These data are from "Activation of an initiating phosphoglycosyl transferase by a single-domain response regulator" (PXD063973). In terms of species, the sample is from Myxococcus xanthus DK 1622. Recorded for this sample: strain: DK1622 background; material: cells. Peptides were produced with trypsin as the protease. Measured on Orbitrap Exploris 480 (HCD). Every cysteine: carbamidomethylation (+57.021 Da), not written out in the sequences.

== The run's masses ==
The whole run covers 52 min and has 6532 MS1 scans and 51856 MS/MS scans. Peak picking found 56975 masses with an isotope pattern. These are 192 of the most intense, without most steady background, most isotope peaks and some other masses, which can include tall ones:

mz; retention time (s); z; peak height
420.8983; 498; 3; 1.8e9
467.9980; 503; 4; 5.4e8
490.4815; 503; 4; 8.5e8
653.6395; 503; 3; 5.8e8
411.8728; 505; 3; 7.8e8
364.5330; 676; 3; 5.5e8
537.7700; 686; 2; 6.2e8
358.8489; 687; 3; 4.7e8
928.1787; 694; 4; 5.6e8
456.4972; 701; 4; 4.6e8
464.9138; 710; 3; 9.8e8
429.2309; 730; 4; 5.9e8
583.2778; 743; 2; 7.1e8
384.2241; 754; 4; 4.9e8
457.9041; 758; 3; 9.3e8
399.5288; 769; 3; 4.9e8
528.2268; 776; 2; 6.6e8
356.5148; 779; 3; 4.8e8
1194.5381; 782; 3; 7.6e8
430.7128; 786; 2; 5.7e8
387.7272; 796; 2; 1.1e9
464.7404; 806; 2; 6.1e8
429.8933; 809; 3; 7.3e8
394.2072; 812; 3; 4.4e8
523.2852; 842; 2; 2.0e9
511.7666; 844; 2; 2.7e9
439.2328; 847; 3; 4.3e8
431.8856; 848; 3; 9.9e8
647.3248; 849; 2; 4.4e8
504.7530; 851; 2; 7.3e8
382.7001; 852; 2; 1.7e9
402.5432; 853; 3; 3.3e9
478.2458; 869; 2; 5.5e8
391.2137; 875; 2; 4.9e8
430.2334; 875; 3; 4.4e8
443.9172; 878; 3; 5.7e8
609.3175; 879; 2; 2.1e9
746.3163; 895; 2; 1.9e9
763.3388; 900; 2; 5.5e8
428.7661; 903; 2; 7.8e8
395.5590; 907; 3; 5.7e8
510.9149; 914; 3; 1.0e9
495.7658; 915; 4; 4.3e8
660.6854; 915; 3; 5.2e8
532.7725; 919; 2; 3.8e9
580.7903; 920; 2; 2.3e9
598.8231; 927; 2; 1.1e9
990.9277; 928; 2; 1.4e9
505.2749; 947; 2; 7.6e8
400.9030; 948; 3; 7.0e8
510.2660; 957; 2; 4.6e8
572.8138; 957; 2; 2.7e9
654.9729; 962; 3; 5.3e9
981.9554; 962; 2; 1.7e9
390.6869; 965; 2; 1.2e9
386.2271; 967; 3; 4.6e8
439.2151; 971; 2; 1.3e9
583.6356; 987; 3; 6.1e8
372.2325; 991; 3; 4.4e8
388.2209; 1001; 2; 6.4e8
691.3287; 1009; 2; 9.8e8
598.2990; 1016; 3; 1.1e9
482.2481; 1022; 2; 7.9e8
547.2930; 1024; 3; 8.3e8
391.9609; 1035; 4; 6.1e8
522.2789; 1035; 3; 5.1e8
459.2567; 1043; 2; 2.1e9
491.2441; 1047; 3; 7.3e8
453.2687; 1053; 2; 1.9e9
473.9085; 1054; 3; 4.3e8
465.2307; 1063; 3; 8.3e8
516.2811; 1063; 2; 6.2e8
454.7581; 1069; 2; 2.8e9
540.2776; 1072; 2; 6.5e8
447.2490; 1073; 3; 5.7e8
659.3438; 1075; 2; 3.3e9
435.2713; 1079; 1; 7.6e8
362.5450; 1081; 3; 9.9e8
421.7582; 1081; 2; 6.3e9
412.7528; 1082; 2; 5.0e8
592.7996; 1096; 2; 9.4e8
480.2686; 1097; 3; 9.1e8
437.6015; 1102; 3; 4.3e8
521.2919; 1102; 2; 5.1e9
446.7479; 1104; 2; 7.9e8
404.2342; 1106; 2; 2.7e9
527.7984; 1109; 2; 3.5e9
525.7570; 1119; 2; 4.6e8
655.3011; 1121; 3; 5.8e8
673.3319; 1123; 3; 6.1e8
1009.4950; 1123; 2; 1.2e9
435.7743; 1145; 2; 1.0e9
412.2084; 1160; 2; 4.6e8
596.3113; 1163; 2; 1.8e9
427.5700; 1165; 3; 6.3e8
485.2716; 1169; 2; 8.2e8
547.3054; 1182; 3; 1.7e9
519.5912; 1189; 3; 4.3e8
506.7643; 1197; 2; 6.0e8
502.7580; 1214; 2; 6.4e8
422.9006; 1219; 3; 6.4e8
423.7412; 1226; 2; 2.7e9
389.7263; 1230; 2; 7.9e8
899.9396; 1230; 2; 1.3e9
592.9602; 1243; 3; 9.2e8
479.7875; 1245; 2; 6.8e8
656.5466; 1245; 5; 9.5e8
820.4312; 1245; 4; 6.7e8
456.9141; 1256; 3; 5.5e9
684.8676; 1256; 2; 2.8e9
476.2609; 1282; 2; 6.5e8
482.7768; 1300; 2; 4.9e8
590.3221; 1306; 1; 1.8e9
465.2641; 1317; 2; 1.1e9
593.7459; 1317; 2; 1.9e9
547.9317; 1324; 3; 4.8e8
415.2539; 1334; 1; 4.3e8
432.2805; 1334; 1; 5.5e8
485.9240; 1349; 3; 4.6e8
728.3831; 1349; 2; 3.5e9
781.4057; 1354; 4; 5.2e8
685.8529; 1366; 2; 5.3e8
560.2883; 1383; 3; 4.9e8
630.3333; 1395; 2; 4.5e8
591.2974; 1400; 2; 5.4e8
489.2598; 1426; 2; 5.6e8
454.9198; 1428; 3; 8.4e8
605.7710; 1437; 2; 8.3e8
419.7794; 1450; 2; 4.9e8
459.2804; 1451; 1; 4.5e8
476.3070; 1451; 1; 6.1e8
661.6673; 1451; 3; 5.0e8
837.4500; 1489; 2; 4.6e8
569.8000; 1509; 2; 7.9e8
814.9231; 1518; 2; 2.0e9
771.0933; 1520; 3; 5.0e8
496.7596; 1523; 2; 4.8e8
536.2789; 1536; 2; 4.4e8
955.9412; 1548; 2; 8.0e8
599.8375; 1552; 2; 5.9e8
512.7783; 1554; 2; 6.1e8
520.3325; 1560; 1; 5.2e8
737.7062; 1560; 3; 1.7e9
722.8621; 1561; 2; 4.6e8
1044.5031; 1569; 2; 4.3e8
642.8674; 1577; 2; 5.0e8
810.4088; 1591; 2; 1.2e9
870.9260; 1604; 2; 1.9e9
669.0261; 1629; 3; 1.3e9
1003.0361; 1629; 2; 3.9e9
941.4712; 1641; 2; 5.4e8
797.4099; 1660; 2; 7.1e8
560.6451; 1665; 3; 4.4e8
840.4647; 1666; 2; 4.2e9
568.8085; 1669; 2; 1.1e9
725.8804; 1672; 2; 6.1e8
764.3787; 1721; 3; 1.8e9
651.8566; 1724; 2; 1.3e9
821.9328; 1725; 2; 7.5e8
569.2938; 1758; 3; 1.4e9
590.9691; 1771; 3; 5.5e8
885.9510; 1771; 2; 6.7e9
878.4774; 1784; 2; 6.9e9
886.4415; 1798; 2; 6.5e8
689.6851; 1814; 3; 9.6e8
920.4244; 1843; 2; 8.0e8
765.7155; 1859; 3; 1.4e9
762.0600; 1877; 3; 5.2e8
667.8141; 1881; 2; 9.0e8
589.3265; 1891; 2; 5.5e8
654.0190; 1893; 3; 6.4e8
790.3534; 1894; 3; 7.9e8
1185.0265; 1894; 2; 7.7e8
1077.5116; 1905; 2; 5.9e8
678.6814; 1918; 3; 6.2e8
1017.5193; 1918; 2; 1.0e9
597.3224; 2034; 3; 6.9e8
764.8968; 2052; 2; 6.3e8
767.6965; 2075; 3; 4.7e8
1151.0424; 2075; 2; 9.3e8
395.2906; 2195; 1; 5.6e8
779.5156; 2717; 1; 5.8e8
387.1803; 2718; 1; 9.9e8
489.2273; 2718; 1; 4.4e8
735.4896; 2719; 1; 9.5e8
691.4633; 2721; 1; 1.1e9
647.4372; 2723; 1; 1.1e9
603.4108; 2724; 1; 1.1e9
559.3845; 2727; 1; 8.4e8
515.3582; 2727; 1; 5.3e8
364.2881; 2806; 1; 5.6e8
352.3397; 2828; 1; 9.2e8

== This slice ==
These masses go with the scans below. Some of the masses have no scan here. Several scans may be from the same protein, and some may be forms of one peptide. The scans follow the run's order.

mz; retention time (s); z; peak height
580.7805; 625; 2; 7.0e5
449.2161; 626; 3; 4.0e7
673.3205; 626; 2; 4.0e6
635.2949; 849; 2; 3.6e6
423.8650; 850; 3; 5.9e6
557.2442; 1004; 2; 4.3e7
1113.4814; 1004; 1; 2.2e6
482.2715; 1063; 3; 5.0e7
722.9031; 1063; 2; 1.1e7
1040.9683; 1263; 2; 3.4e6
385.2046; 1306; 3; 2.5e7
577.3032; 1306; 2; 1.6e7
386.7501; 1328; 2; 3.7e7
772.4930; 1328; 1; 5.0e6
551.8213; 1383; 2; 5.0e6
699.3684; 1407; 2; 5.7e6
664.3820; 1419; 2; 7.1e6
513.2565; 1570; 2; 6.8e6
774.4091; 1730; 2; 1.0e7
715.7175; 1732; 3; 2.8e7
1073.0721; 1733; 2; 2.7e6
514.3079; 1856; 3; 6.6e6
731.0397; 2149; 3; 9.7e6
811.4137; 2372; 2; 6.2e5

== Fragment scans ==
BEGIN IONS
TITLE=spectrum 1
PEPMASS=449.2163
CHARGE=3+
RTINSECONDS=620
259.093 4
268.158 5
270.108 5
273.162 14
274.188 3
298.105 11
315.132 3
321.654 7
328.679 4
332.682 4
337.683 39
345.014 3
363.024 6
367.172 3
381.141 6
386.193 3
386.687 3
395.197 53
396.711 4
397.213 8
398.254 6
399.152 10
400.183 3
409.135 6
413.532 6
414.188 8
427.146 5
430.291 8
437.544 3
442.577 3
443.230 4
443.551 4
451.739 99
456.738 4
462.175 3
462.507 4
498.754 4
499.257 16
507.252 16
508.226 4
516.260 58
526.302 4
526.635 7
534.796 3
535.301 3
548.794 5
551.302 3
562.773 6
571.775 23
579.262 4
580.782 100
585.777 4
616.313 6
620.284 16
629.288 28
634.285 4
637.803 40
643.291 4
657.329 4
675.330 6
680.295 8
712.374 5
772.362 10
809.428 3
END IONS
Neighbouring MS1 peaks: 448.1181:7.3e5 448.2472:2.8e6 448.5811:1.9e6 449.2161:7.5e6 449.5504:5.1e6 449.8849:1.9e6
Call: ANEEIDEDRVR
Match probability: 99%
From: DNA-directed RNA polymerase subunit beta' (rpoC, Q1D7U2)
Fragment assignments: 259.093 = internal EE, 273.162 = y4^2, 274.188 = y2, 298.105 = b3-NH3, 315.132 = b3, 328.679 = y5-H2O^2, 337.683 = y5^2, 386.193 = y6-H2O^2, 386.687 = y6-NH3^2, 395.197 = y6^2, 427.146 = b4-NH3, 430.291 = y3, 443.230 = y7-NH3^2, 451.739 = y7^2, 507.252 = y8-H2O^2, 516.260 = y8^2, 571.775 = y9-H2O^2, 580.782 = y9^2, 629.288 = y10-NH3^2, 637.803 = y10^2, 657.329 = y5-NH3, 772.362 = y6-NH3

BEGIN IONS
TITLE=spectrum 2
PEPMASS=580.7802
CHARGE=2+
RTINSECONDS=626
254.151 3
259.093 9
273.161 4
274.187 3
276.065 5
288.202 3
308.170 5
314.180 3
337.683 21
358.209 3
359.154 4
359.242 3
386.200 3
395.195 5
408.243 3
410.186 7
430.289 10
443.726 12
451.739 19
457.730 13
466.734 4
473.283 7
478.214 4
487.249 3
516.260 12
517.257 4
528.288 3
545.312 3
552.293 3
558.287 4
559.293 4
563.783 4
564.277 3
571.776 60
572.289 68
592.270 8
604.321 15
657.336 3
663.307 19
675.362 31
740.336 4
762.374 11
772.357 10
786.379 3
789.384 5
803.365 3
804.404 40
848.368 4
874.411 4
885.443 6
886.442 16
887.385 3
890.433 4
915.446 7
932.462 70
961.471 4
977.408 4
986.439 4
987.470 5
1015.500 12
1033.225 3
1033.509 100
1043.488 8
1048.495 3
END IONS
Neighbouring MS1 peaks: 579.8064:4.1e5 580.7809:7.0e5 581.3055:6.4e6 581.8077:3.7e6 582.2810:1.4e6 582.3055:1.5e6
Compared with scan 1, this peptide measures about 185.08 Da lighter. The two peak together, so the shorter may have broken off the longer in the ion source. Shared peaks include scan 1's y2, y3, y4^2, y5^2, y6^2, y7^2 and y8^2.
Call: EEIDEDRVR
Match probability: 99%
From: DNA-directed RNA polymerase subunit beta' (rpoC, Q1D7U2)
Fragment assignments: 259.093 = b2, 273.161 = y4^2, 274.187 = y2, 337.683 = y5^2, 395.195 = y6^2, 430.289 = y3, 451.739 = y7^2, 516.260 = y8^2, 528.288 = y4-NH3, 545.312 = y4, 571.776 = p-H2O^2, 657.336 = y5-NH3, 772.357 = y6-NH3, 789.384 = y6, 885.443 = y7-NH3, 887.385 = b7, 986.439 = b8

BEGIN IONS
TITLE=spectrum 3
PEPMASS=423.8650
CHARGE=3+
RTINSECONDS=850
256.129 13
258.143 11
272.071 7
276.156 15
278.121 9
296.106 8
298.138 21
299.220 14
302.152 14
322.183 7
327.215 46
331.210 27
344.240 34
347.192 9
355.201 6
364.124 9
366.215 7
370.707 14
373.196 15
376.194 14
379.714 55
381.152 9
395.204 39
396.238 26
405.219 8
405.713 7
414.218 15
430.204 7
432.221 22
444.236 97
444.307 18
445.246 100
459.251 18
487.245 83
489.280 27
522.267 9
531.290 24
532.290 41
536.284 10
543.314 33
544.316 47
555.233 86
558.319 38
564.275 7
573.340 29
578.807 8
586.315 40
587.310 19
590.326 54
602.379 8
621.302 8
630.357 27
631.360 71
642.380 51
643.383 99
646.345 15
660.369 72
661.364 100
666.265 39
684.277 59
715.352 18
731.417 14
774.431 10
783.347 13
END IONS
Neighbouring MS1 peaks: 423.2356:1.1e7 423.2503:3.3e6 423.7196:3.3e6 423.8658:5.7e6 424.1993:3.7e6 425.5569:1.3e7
Call: RGICVECYGR
Match probability: 99%
From: DNA-directed RNA polymerase subunit beta' (rpoC, Q1D7U2)
Fragment assignments: 278.121 = y4^2, 299.220 = a3, 327.215 = b3, 395.204 = y3, 459.251 = a4, 487.245 = b4, 555.233 = y4, 558.319 = a5, 586.315 = b5, 666.265 = y5-H2O, 684.277 = y5, 715.352 = b6, 783.347 = y6
Likely co-fragmented peptide: AMVVPAEK, 2+, precursor 422.73. Ions: 276.156 = y2, 302.152 = b3, 347.192 = y3, 543.314 = y5, 642.380 = y6

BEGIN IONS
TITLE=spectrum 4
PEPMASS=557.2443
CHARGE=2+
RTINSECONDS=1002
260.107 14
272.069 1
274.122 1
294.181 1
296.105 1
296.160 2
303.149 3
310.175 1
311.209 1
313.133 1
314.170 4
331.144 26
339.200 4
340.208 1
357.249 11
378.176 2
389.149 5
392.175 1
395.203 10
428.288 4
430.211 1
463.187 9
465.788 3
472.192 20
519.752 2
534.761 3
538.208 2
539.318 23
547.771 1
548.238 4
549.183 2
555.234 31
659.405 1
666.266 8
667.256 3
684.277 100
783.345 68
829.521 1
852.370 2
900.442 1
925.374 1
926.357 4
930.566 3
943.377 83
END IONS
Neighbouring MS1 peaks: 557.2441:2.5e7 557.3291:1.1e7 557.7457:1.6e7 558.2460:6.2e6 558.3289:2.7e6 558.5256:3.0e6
Against scan 3, the neutral mass is about 156.10 Da lighter. Recurring here: that scan's y3, y4, y5 and y6. Shifted by that mass: that scan's b4 to 331.144 (b3 here), b5 to 430.211 (b4 here).
Call: GICVECYGR
Match probability: 99%
From: DNA-directed RNA polymerase subunit beta' (rpoC, Q1D7U2)
Fragment assignments: 260.107 = internal CV, 274.122 = internal IC, 303.149 = a3, 313.133 = b3-H2O, 331.144 = b3, 378.176 = y3-NH3, 389.149 = internal CVE, 392.175 = y6^2, 395.203 = y3, 430.211 = b4, 463.187 = y7-H2O^2, 472.192 = y7^2, 538.208 = y4-NH3, 548.238 = p-H2O^2, 549.183 = internal CVEC, 555.234 = y4, 666.266 = y5-H2O, 667.256 = y5-NH3, 684.277 = y5, 783.345 = y6, 925.374 = y7-H2O, 926.357 = y7-NH3, 943.377 = y7

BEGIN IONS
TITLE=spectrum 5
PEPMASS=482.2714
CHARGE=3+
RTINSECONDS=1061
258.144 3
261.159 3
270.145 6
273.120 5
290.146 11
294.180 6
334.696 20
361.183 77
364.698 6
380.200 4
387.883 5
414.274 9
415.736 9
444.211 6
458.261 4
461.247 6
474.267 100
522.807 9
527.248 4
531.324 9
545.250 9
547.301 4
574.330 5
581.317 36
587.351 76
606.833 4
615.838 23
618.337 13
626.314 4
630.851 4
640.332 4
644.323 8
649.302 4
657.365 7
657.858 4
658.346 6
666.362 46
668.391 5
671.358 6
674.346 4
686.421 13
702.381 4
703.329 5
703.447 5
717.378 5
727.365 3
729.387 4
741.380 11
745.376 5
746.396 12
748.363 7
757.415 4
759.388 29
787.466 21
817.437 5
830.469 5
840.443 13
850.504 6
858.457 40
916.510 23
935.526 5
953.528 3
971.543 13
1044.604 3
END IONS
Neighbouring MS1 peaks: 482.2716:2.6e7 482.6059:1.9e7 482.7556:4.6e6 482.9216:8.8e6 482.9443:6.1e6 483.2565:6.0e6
Call: LTGEKETVLLADR
Match probability: 99%
From: DNA-directed RNA polymerase subunit beta' (rpoC, Q1D7U2)
Fragment assignments: 258.144 = internal EK, 273.120 = y2-NH3, 290.146 = y2, 294.180 = y5^2, 361.183 = y3, 380.200 = b7^2, 444.211 = internal GEKE, 458.261 = internal KETV, 474.267 = y4, 522.807 = y9^2, 587.351 = y5, 606.833 = y11-H2O^2, 615.838 = y11^2, 640.332 = b6-H2O, 658.346 = b6, 666.362 = y12^2, 686.421 = y6, 741.380 = b7-H2O, 759.388 = b7, 787.466 = y7, 840.443 = b8-H2O, 858.457 = b8, 916.510 = y8, 953.528 = b9-H2O, 971.543 = b9, 1044.604 = y9

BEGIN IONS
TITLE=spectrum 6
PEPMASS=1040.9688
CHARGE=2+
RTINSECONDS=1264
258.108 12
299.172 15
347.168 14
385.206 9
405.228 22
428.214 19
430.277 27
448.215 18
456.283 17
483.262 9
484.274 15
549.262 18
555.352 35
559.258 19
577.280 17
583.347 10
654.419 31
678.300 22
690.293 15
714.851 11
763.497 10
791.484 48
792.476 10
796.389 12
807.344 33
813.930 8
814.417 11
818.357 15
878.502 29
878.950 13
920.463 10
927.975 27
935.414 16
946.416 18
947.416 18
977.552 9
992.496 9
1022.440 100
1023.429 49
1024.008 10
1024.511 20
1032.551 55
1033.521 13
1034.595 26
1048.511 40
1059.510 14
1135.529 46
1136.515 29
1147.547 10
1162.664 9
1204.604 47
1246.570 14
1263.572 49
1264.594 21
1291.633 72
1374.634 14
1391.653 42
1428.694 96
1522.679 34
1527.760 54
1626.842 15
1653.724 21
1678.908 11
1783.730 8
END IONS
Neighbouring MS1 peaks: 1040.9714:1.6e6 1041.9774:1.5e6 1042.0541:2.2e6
Call: VAQEMMQQISQEETTGDR
Match probability: 99%
From: DNA-directed RNA polymerase subunit beta' (rpoC, Q1D7U2)
Fragment assignments: 299.172 = b3, 347.168 = y3, 428.214 = b4, 448.215 = y4, 549.262 = y5, 559.258 = b5, 678.300 = y6, 690.293 = b6, 807.344 = y7, 818.357 = b7, 935.414 = y8, 946.416 = b8, 947.416 = y16-NH3^2, 1022.440 = y9, 1059.510 = b9, 1135.529 = y10, 1246.570 = y11-NH3, 1263.572 = y11, 1374.634 = y12-NH3, 1391.653 = y12, 1522.679 = y13, 1653.724 = y14

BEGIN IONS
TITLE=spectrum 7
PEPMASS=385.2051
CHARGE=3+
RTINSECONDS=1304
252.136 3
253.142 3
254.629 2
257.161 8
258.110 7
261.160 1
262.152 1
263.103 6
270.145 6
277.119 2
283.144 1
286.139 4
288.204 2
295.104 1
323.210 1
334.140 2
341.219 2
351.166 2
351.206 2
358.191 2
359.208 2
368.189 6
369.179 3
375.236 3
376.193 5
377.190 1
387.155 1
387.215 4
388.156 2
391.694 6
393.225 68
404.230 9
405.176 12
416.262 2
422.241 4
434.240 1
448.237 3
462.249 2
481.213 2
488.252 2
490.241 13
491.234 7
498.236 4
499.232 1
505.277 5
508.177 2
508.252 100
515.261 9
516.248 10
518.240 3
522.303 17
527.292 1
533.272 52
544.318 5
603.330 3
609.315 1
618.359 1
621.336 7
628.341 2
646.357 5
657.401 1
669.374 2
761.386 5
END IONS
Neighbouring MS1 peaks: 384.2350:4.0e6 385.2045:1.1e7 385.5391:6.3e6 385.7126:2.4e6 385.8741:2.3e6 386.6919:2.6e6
Call: KQEFLDFAR
Match probability: 99%
From: DNA-directed RNA polymerase subunit beta' (rpoC, Q1D7U2)
Fragment assignments: 254.629 = y4^2, 257.161 = b2, 258.110 = internal QE, 261.160 = internal FL, 263.103 = internal DF, 277.119 = internal EF, 334.140 = internal DFA, 369.179 = b3-NH3, 393.225 = y3, 405.176 = internal QEF, 490.241 = y4-H2O, 505.277 = a4, 508.252 = y4, 515.261 = b4-H2O, 516.248 = b4-NH3, 533.272 = b4, 603.330 = y5-H2O, 618.359 = a5, 621.336 = y5, 628.341 = b5-H2O, 646.357 = b5, 761.386 = b6

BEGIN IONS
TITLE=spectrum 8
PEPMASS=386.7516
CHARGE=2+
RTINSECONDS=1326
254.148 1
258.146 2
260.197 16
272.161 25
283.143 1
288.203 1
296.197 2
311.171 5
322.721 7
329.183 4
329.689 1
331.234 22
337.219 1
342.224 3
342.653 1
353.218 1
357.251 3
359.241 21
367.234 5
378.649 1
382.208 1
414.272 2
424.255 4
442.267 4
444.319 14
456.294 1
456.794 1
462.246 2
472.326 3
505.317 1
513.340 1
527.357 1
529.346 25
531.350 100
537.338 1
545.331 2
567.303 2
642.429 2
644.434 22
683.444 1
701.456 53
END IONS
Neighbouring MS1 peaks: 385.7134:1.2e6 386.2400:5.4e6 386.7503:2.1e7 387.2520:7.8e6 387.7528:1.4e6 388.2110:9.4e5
Call: AGISIALK
Match probability: 99%
From: DNA-directed RNA polymerase subunit beta' (rpoC, Q1D7U2)
Fragment assignments: 254.148 = internal SIA-H2O, 258.146 = internal GIS, 260.197 = y2, 272.161 = internal SIA, 311.171 = b4-H2O, 322.721 = y6^2, 329.183 = b4, 331.234 = y3, 342.224 = y7-H2O^2, 414.272 = a5, 424.255 = b5-H2O, 442.267 = b5, 444.319 = y4, 513.340 = y5-H2O, 531.350 = y5, 644.434 = y6, 683.444 = y7-H2O, 701.456 = y7

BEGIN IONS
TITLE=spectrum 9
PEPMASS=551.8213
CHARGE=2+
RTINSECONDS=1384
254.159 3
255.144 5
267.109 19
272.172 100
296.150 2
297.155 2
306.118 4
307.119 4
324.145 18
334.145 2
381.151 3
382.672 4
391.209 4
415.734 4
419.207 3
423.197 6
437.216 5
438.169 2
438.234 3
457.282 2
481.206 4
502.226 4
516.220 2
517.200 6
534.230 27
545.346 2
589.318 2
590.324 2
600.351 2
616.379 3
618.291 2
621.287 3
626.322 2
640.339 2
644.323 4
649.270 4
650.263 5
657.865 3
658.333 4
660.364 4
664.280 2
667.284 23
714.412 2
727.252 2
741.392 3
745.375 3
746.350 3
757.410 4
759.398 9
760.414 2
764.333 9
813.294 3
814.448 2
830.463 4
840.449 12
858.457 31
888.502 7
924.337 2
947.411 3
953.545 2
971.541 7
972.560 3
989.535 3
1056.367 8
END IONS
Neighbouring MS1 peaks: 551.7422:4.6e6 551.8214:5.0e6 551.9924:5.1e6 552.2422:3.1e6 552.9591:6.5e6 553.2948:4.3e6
Against scan 5, the neutral mass is about 342.16 Da lighter. Shared peaks include that scan's b6, b7, b8 and b9.
Call: LTGEKETVLL
Match probability: 99%
From: DNA-directed RNA polymerase subunit beta' (rpoC, Q1D7U2)
Fragment assignments: 640.339 = b6-H2O, 658.333 = b6, 741.392 = b7-H2O, 759.398 = b7, 814.448 = y7-NH3, 830.463 = a8, 840.449 = b8-H2O, 858.457 = b8, 888.502 = y8, 953.545 = b9-H2O, 971.541 = b9, 989.535 = y9

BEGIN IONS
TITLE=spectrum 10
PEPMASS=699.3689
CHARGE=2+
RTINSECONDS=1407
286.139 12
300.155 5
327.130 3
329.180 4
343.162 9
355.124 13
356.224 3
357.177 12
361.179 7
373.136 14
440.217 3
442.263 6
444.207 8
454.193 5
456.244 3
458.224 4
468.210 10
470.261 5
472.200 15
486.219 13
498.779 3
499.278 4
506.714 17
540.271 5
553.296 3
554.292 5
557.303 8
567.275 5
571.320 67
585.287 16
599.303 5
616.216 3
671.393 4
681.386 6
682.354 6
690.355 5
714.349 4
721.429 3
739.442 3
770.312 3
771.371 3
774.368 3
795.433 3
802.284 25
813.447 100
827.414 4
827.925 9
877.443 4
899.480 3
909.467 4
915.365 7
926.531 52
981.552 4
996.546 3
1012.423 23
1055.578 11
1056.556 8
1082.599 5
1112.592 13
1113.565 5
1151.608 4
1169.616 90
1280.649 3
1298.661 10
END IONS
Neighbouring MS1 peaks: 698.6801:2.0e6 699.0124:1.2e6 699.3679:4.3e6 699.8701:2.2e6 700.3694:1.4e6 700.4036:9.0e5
Call: VEGGEIIEPLGER
Match probability: 99%
From: DNA-directed RNA polymerase subunit beta' (rpoC, Q1D7U2)
Fragment assignments: 286.139 = b3, 300.155 = internal GEI, 343.162 = b4, 357.177 = internal GGEI, 361.179 = y3, 373.136 = internal EGGE, 444.207 = a5, 454.193 = b5-H2O, 472.200 = b5, 554.292 = y5-NH3, 567.275 = b6-H2O, 571.320 = y5, 585.287 = b6, 682.354 = y6-H2O, 690.355 = p-H2O^2, 795.433 = y7-H2O, 813.447 = y7, 827.414 = b8, 926.531 = y8, 1055.578 = y9, 1112.592 = y10, 1151.608 = y11-H2O, 1169.616 = y11, 1280.649 = y12-H2O, 1298.661 = y12

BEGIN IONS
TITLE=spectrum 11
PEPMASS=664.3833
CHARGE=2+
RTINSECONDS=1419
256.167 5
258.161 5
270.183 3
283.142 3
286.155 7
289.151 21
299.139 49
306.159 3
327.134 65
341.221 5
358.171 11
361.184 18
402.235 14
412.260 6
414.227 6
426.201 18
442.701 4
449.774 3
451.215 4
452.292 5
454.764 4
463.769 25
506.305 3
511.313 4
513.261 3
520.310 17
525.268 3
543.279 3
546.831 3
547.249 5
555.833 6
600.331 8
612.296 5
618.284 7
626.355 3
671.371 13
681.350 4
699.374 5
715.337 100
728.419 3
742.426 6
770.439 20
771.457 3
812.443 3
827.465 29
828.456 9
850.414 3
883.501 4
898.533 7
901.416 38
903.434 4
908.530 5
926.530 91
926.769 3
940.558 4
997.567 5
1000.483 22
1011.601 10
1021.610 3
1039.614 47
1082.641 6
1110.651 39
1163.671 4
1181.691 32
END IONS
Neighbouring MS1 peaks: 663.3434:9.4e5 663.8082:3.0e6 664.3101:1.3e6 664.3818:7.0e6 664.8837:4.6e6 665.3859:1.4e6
Call: KVSVGEAVGVIAAQ
Match probability: 99%
From: DNA-directed RNA polymerase subunit beta' (rpoC, Q1D7U2)
Fragment assignments: 256.167 = internal VGV, 270.183 = internal GVI, 289.151 = y3, 402.235 = y4, 454.764 = b10-H2O^2, 463.769 = b10^2, 520.310 = b11^2, 555.833 = b12^2, 600.331 = b6, 671.371 = b7, 770.439 = b8, 827.465 = b9, 898.533 = a10, 926.530 = b10, 1021.610 = b11-H2O, 1039.614 = b11, 1110.651 = b12, 1163.671 = b13-H2O, 1181.691 = b13

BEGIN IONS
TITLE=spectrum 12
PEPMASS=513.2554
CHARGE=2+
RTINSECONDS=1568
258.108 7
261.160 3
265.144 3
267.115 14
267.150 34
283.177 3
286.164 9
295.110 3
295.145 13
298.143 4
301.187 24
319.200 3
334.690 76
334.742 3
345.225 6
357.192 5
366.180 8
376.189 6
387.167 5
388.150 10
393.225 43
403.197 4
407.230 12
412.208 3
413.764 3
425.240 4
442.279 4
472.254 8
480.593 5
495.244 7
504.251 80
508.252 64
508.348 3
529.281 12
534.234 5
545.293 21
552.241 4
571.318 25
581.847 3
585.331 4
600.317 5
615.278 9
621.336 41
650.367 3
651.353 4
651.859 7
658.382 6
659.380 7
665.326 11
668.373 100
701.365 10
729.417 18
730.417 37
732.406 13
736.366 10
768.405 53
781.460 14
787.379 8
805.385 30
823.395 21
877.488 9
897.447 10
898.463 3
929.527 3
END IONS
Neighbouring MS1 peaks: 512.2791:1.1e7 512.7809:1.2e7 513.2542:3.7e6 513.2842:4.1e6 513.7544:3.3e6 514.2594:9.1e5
Compared with scan 7, this peptide measures about 128.10 Da lighter. The peaks in common include scan 7's y3, y4 and y5.
Call: QEFLDFAR
Match probability: 99%
From: DNA-directed RNA polymerase subunit beta' (rpoC, Q1D7U2)
Fragment assignments: 258.108 = b2, 376.189 = y6-NH3^2, 387.167 = b3-H2O, 388.150 = b3-NH3, 393.225 = y3, 504.251 = p-H2O^2, 508.252 = y4, 615.278 = b5-H2O, 621.336 = y5, 768.405 = y6, 897.447 = y7
Likely co-fragmented peptide: FFALPEATK, 2+, precursor 512.28. Ions: 295.145 = b2, 319.200 = y3, 366.180 = b3, 545.293 = y5, 658.382 = y6, 729.417 = y7

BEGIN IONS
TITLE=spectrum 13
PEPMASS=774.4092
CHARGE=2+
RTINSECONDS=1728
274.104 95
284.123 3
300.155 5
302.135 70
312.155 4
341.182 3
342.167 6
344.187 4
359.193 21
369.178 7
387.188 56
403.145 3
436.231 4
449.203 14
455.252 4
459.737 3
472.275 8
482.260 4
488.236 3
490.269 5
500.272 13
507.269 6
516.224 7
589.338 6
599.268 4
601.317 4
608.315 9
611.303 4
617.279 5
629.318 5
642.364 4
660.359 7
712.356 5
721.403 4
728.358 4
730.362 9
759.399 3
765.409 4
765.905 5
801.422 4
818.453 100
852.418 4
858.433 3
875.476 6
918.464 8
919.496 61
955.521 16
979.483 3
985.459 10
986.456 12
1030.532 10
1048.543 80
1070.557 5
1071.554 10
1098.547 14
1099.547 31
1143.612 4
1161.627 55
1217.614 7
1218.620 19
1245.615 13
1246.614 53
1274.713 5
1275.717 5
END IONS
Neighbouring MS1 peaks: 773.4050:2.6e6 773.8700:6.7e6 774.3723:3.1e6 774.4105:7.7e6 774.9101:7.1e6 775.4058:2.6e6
Call: SGEIIETPITANFR
Match probability: 99%
From: DNA-directed RNA polymerase subunit beta' (rpoC, Q1D7U2)
Fragment assignments: 274.104 = b3, 300.155 = internal GEI, 359.193 = a4, 369.178 = b4-H2O, 387.188 = b4, 436.231 = y3, 472.275 = a5, 482.260 = b5-H2O, 500.272 = b5, 507.269 = y4, 601.317 = a6, 608.315 = y5, 611.303 = b6-H2O, 629.318 = b6, 712.356 = b7-H2O, 721.403 = y6, 730.362 = b7, 765.409 = p-H2O^2, 765.905 = p-H2O^2 M+1, 801.422 = y7-NH3, 818.453 = y7, 919.496 = y8, 1030.532 = y9-H2O, 1048.543 = y9, 1143.612 = y10-H2O, 1161.627 = y10, 1274.713 = y11, 1275.717 = y11 M+1

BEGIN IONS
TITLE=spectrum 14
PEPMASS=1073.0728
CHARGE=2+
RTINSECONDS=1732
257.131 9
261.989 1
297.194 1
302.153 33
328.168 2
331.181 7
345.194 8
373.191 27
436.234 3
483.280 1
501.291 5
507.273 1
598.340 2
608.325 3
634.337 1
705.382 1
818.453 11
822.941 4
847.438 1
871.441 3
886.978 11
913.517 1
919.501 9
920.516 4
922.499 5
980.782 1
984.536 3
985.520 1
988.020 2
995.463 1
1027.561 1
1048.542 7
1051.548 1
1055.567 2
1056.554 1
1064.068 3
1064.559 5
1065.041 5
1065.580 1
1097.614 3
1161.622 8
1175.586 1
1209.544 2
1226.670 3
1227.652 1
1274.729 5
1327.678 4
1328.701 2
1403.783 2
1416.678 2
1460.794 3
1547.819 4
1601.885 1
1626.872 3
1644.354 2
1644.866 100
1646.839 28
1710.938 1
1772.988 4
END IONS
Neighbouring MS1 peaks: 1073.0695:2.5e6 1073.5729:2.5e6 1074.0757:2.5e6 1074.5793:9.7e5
Compared with scan 13, this peptide measures about 597.33 Da heavier. The peaks in common include scan 13's y3, y4, y5, y7, y8, y9, y10 and y11. Shifted by that mass: scan 13's b3 to 871.441 (b9 here), b4 to 984.536 (b10 here), b5 to 1097.614 (b11 here), b6 to 1226.670 (b12 here), b7 to 1327.678 (b13 here).
Call: GLMAKPSGEIIETPITANFR
Match probability: 99%
From: DNA-directed RNA polymerase subunit beta' (rpoC, Q1D7U2)
Fragment assignments: 297.194 = internal AKP, 302.153 = b3, 331.181 = internal MAK, 373.191 = b4, 436.234 = y3, 483.280 = b5-H2O, 501.291 = b5, 507.273 = y4, 598.340 = b6, 608.325 = y5, 818.453 = y7, 822.941 = y15^2, 871.441 = b9, 886.978 = y16^2, 913.517 = y17-H2O^2, 919.501 = y8, 922.499 = y17^2, 984.536 = b10, 988.020 = y18^2, 1048.542 = y9, 1064.068 = p-H2O^2, 1064.559 = p-NH3^2, 1097.614 = b11, 1161.622 = y10, 1226.670 = b12, 1274.729 = y11, 1327.678 = b13, 1403.783 = y12, 1460.794 = y13, 1547.819 = y14, 1626.872 = y15-H2O, 1644.866 = y15, 1772.988 = y16

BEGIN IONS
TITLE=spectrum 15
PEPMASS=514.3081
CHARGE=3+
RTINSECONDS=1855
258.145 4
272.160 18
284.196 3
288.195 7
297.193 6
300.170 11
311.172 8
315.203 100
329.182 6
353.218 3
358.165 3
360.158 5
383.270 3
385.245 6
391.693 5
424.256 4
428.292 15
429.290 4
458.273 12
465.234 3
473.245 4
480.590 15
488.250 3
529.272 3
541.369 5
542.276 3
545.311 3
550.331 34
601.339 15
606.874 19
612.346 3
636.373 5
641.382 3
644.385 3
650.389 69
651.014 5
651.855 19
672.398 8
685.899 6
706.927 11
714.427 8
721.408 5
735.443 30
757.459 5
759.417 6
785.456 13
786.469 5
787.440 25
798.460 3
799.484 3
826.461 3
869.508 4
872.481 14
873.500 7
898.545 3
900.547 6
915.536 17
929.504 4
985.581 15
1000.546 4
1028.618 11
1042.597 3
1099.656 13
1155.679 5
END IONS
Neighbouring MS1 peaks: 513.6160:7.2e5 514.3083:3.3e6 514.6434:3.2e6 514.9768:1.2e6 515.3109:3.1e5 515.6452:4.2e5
Against scan 8, the neutral mass is about 768.41 Da heavier. The peaks in common include that scan's b4. Moved by the same mass, divided by the ion's charge: scan 8's y2 to 1028.618 (y9 here), y3 to 1099.656 (y10 here), y6^2 to 706.927 (y13^2 here).
Call: AGISIALKDMIIPAK
Match probability: 99%
From: DNA-directed RNA polymerase subunit beta' (rpoC, Q1D7U2)
Fragment assignments: 258.145 = internal GIS, 272.160 = internal SIA, 297.193 = y3-H2O, 311.172 = b4-H2O, 315.203 = y3, 329.182 = b4, 360.158 = internal DMI, 385.245 = internal ISIA, 424.256 = b5-H2O, 428.292 = y4, 458.273 = y8^2, 473.245 = internal DMII, 488.250 = internal LKDM, 541.369 = y5, 550.331 = y10^2, 606.874 = y11^2, 641.382 = y12-H2O^2, 650.389 = y12^2, 706.927 = y13^2, 735.443 = y14^2, 787.440 = y7, 869.508 = b9, 915.536 = y8, 1000.546 = b10, 1028.618 = y9, 1099.656 = y10

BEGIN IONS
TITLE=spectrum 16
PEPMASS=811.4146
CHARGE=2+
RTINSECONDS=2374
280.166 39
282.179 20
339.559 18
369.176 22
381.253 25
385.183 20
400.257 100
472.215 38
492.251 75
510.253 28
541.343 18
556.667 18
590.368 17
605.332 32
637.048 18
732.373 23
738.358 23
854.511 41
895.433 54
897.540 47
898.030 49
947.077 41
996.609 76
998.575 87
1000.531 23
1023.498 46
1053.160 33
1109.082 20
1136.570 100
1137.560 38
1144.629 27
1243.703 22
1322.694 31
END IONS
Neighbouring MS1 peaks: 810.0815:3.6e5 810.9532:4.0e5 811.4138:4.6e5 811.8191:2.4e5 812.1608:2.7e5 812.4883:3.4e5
Call: EGLSVLQYFISTHGA
Match probability: 99%
From: DNA-directed RNA polymerase subunit beta' (rpoC, Q1D7U2)
Fragment assignments: 369.176 = b4-H2O, 385.183 = y4, 472.215 = y5, 732.373 = y7, 895.433 = y8, 1023.498 = y9, 1136.570 = y10, 1322.694 = y12

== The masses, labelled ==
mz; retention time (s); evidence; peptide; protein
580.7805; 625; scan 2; EEIDEDRVR; rpoC
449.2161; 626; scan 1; ANEEIDEDRVR; rpoC
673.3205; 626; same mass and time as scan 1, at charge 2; ANEEIDEDRVR; rpoC
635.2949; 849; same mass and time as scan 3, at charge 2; RGICVECYGR; rpoC
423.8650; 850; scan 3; RGICVECYGR; rpoC
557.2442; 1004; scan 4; GICVECYGR; rpoC
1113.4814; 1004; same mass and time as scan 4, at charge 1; GICVECYGR; rpoC
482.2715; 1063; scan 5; LTGEKETVLLADR; rpoC
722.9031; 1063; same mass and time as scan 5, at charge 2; LTGEKETVLLADR; rpoC
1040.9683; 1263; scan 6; VAQEMMQQISQEETTGDR; rpoC
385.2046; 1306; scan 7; KQEFLDFAR; rpoC
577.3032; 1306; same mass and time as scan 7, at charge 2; KQEFLDFAR; rpoC
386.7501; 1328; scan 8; AGISIALK; rpoC
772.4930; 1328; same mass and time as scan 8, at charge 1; AGISIALK; rpoC
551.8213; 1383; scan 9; LTGEKETVLL; rpoC
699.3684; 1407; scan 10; VEGGEIIEPLGER; rpoC
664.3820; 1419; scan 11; KVSVGEAVGVIAAQ; rpoC
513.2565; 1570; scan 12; QEFLDFAR; rpoC
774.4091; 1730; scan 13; SGEIIETPITANFR; rpoC
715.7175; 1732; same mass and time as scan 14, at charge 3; GLMAKPSGEIIETPITANFR; rpoC
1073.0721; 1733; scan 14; GLMAKPSGEIIETPITANFR; rpoC
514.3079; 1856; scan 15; AGISIALKDMIIPAK; rpoC
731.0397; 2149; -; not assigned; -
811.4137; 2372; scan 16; EGLSVLQYFISTHGA; rpoC

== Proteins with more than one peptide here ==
- Scans 1, 2, 3, 4, 5, 6, 7, 8, 9, 10, 11, 12, 13, 14, 15 and 16: 16 peptides of DNA-directed RNA polymerase subunit beta' (rpoC, Q1D7U2). These scans cover residues 599-611, 623-646, 681-698, 736-770, 817-829, 851-861, 883-892 and 899-912 of its 1403 residues.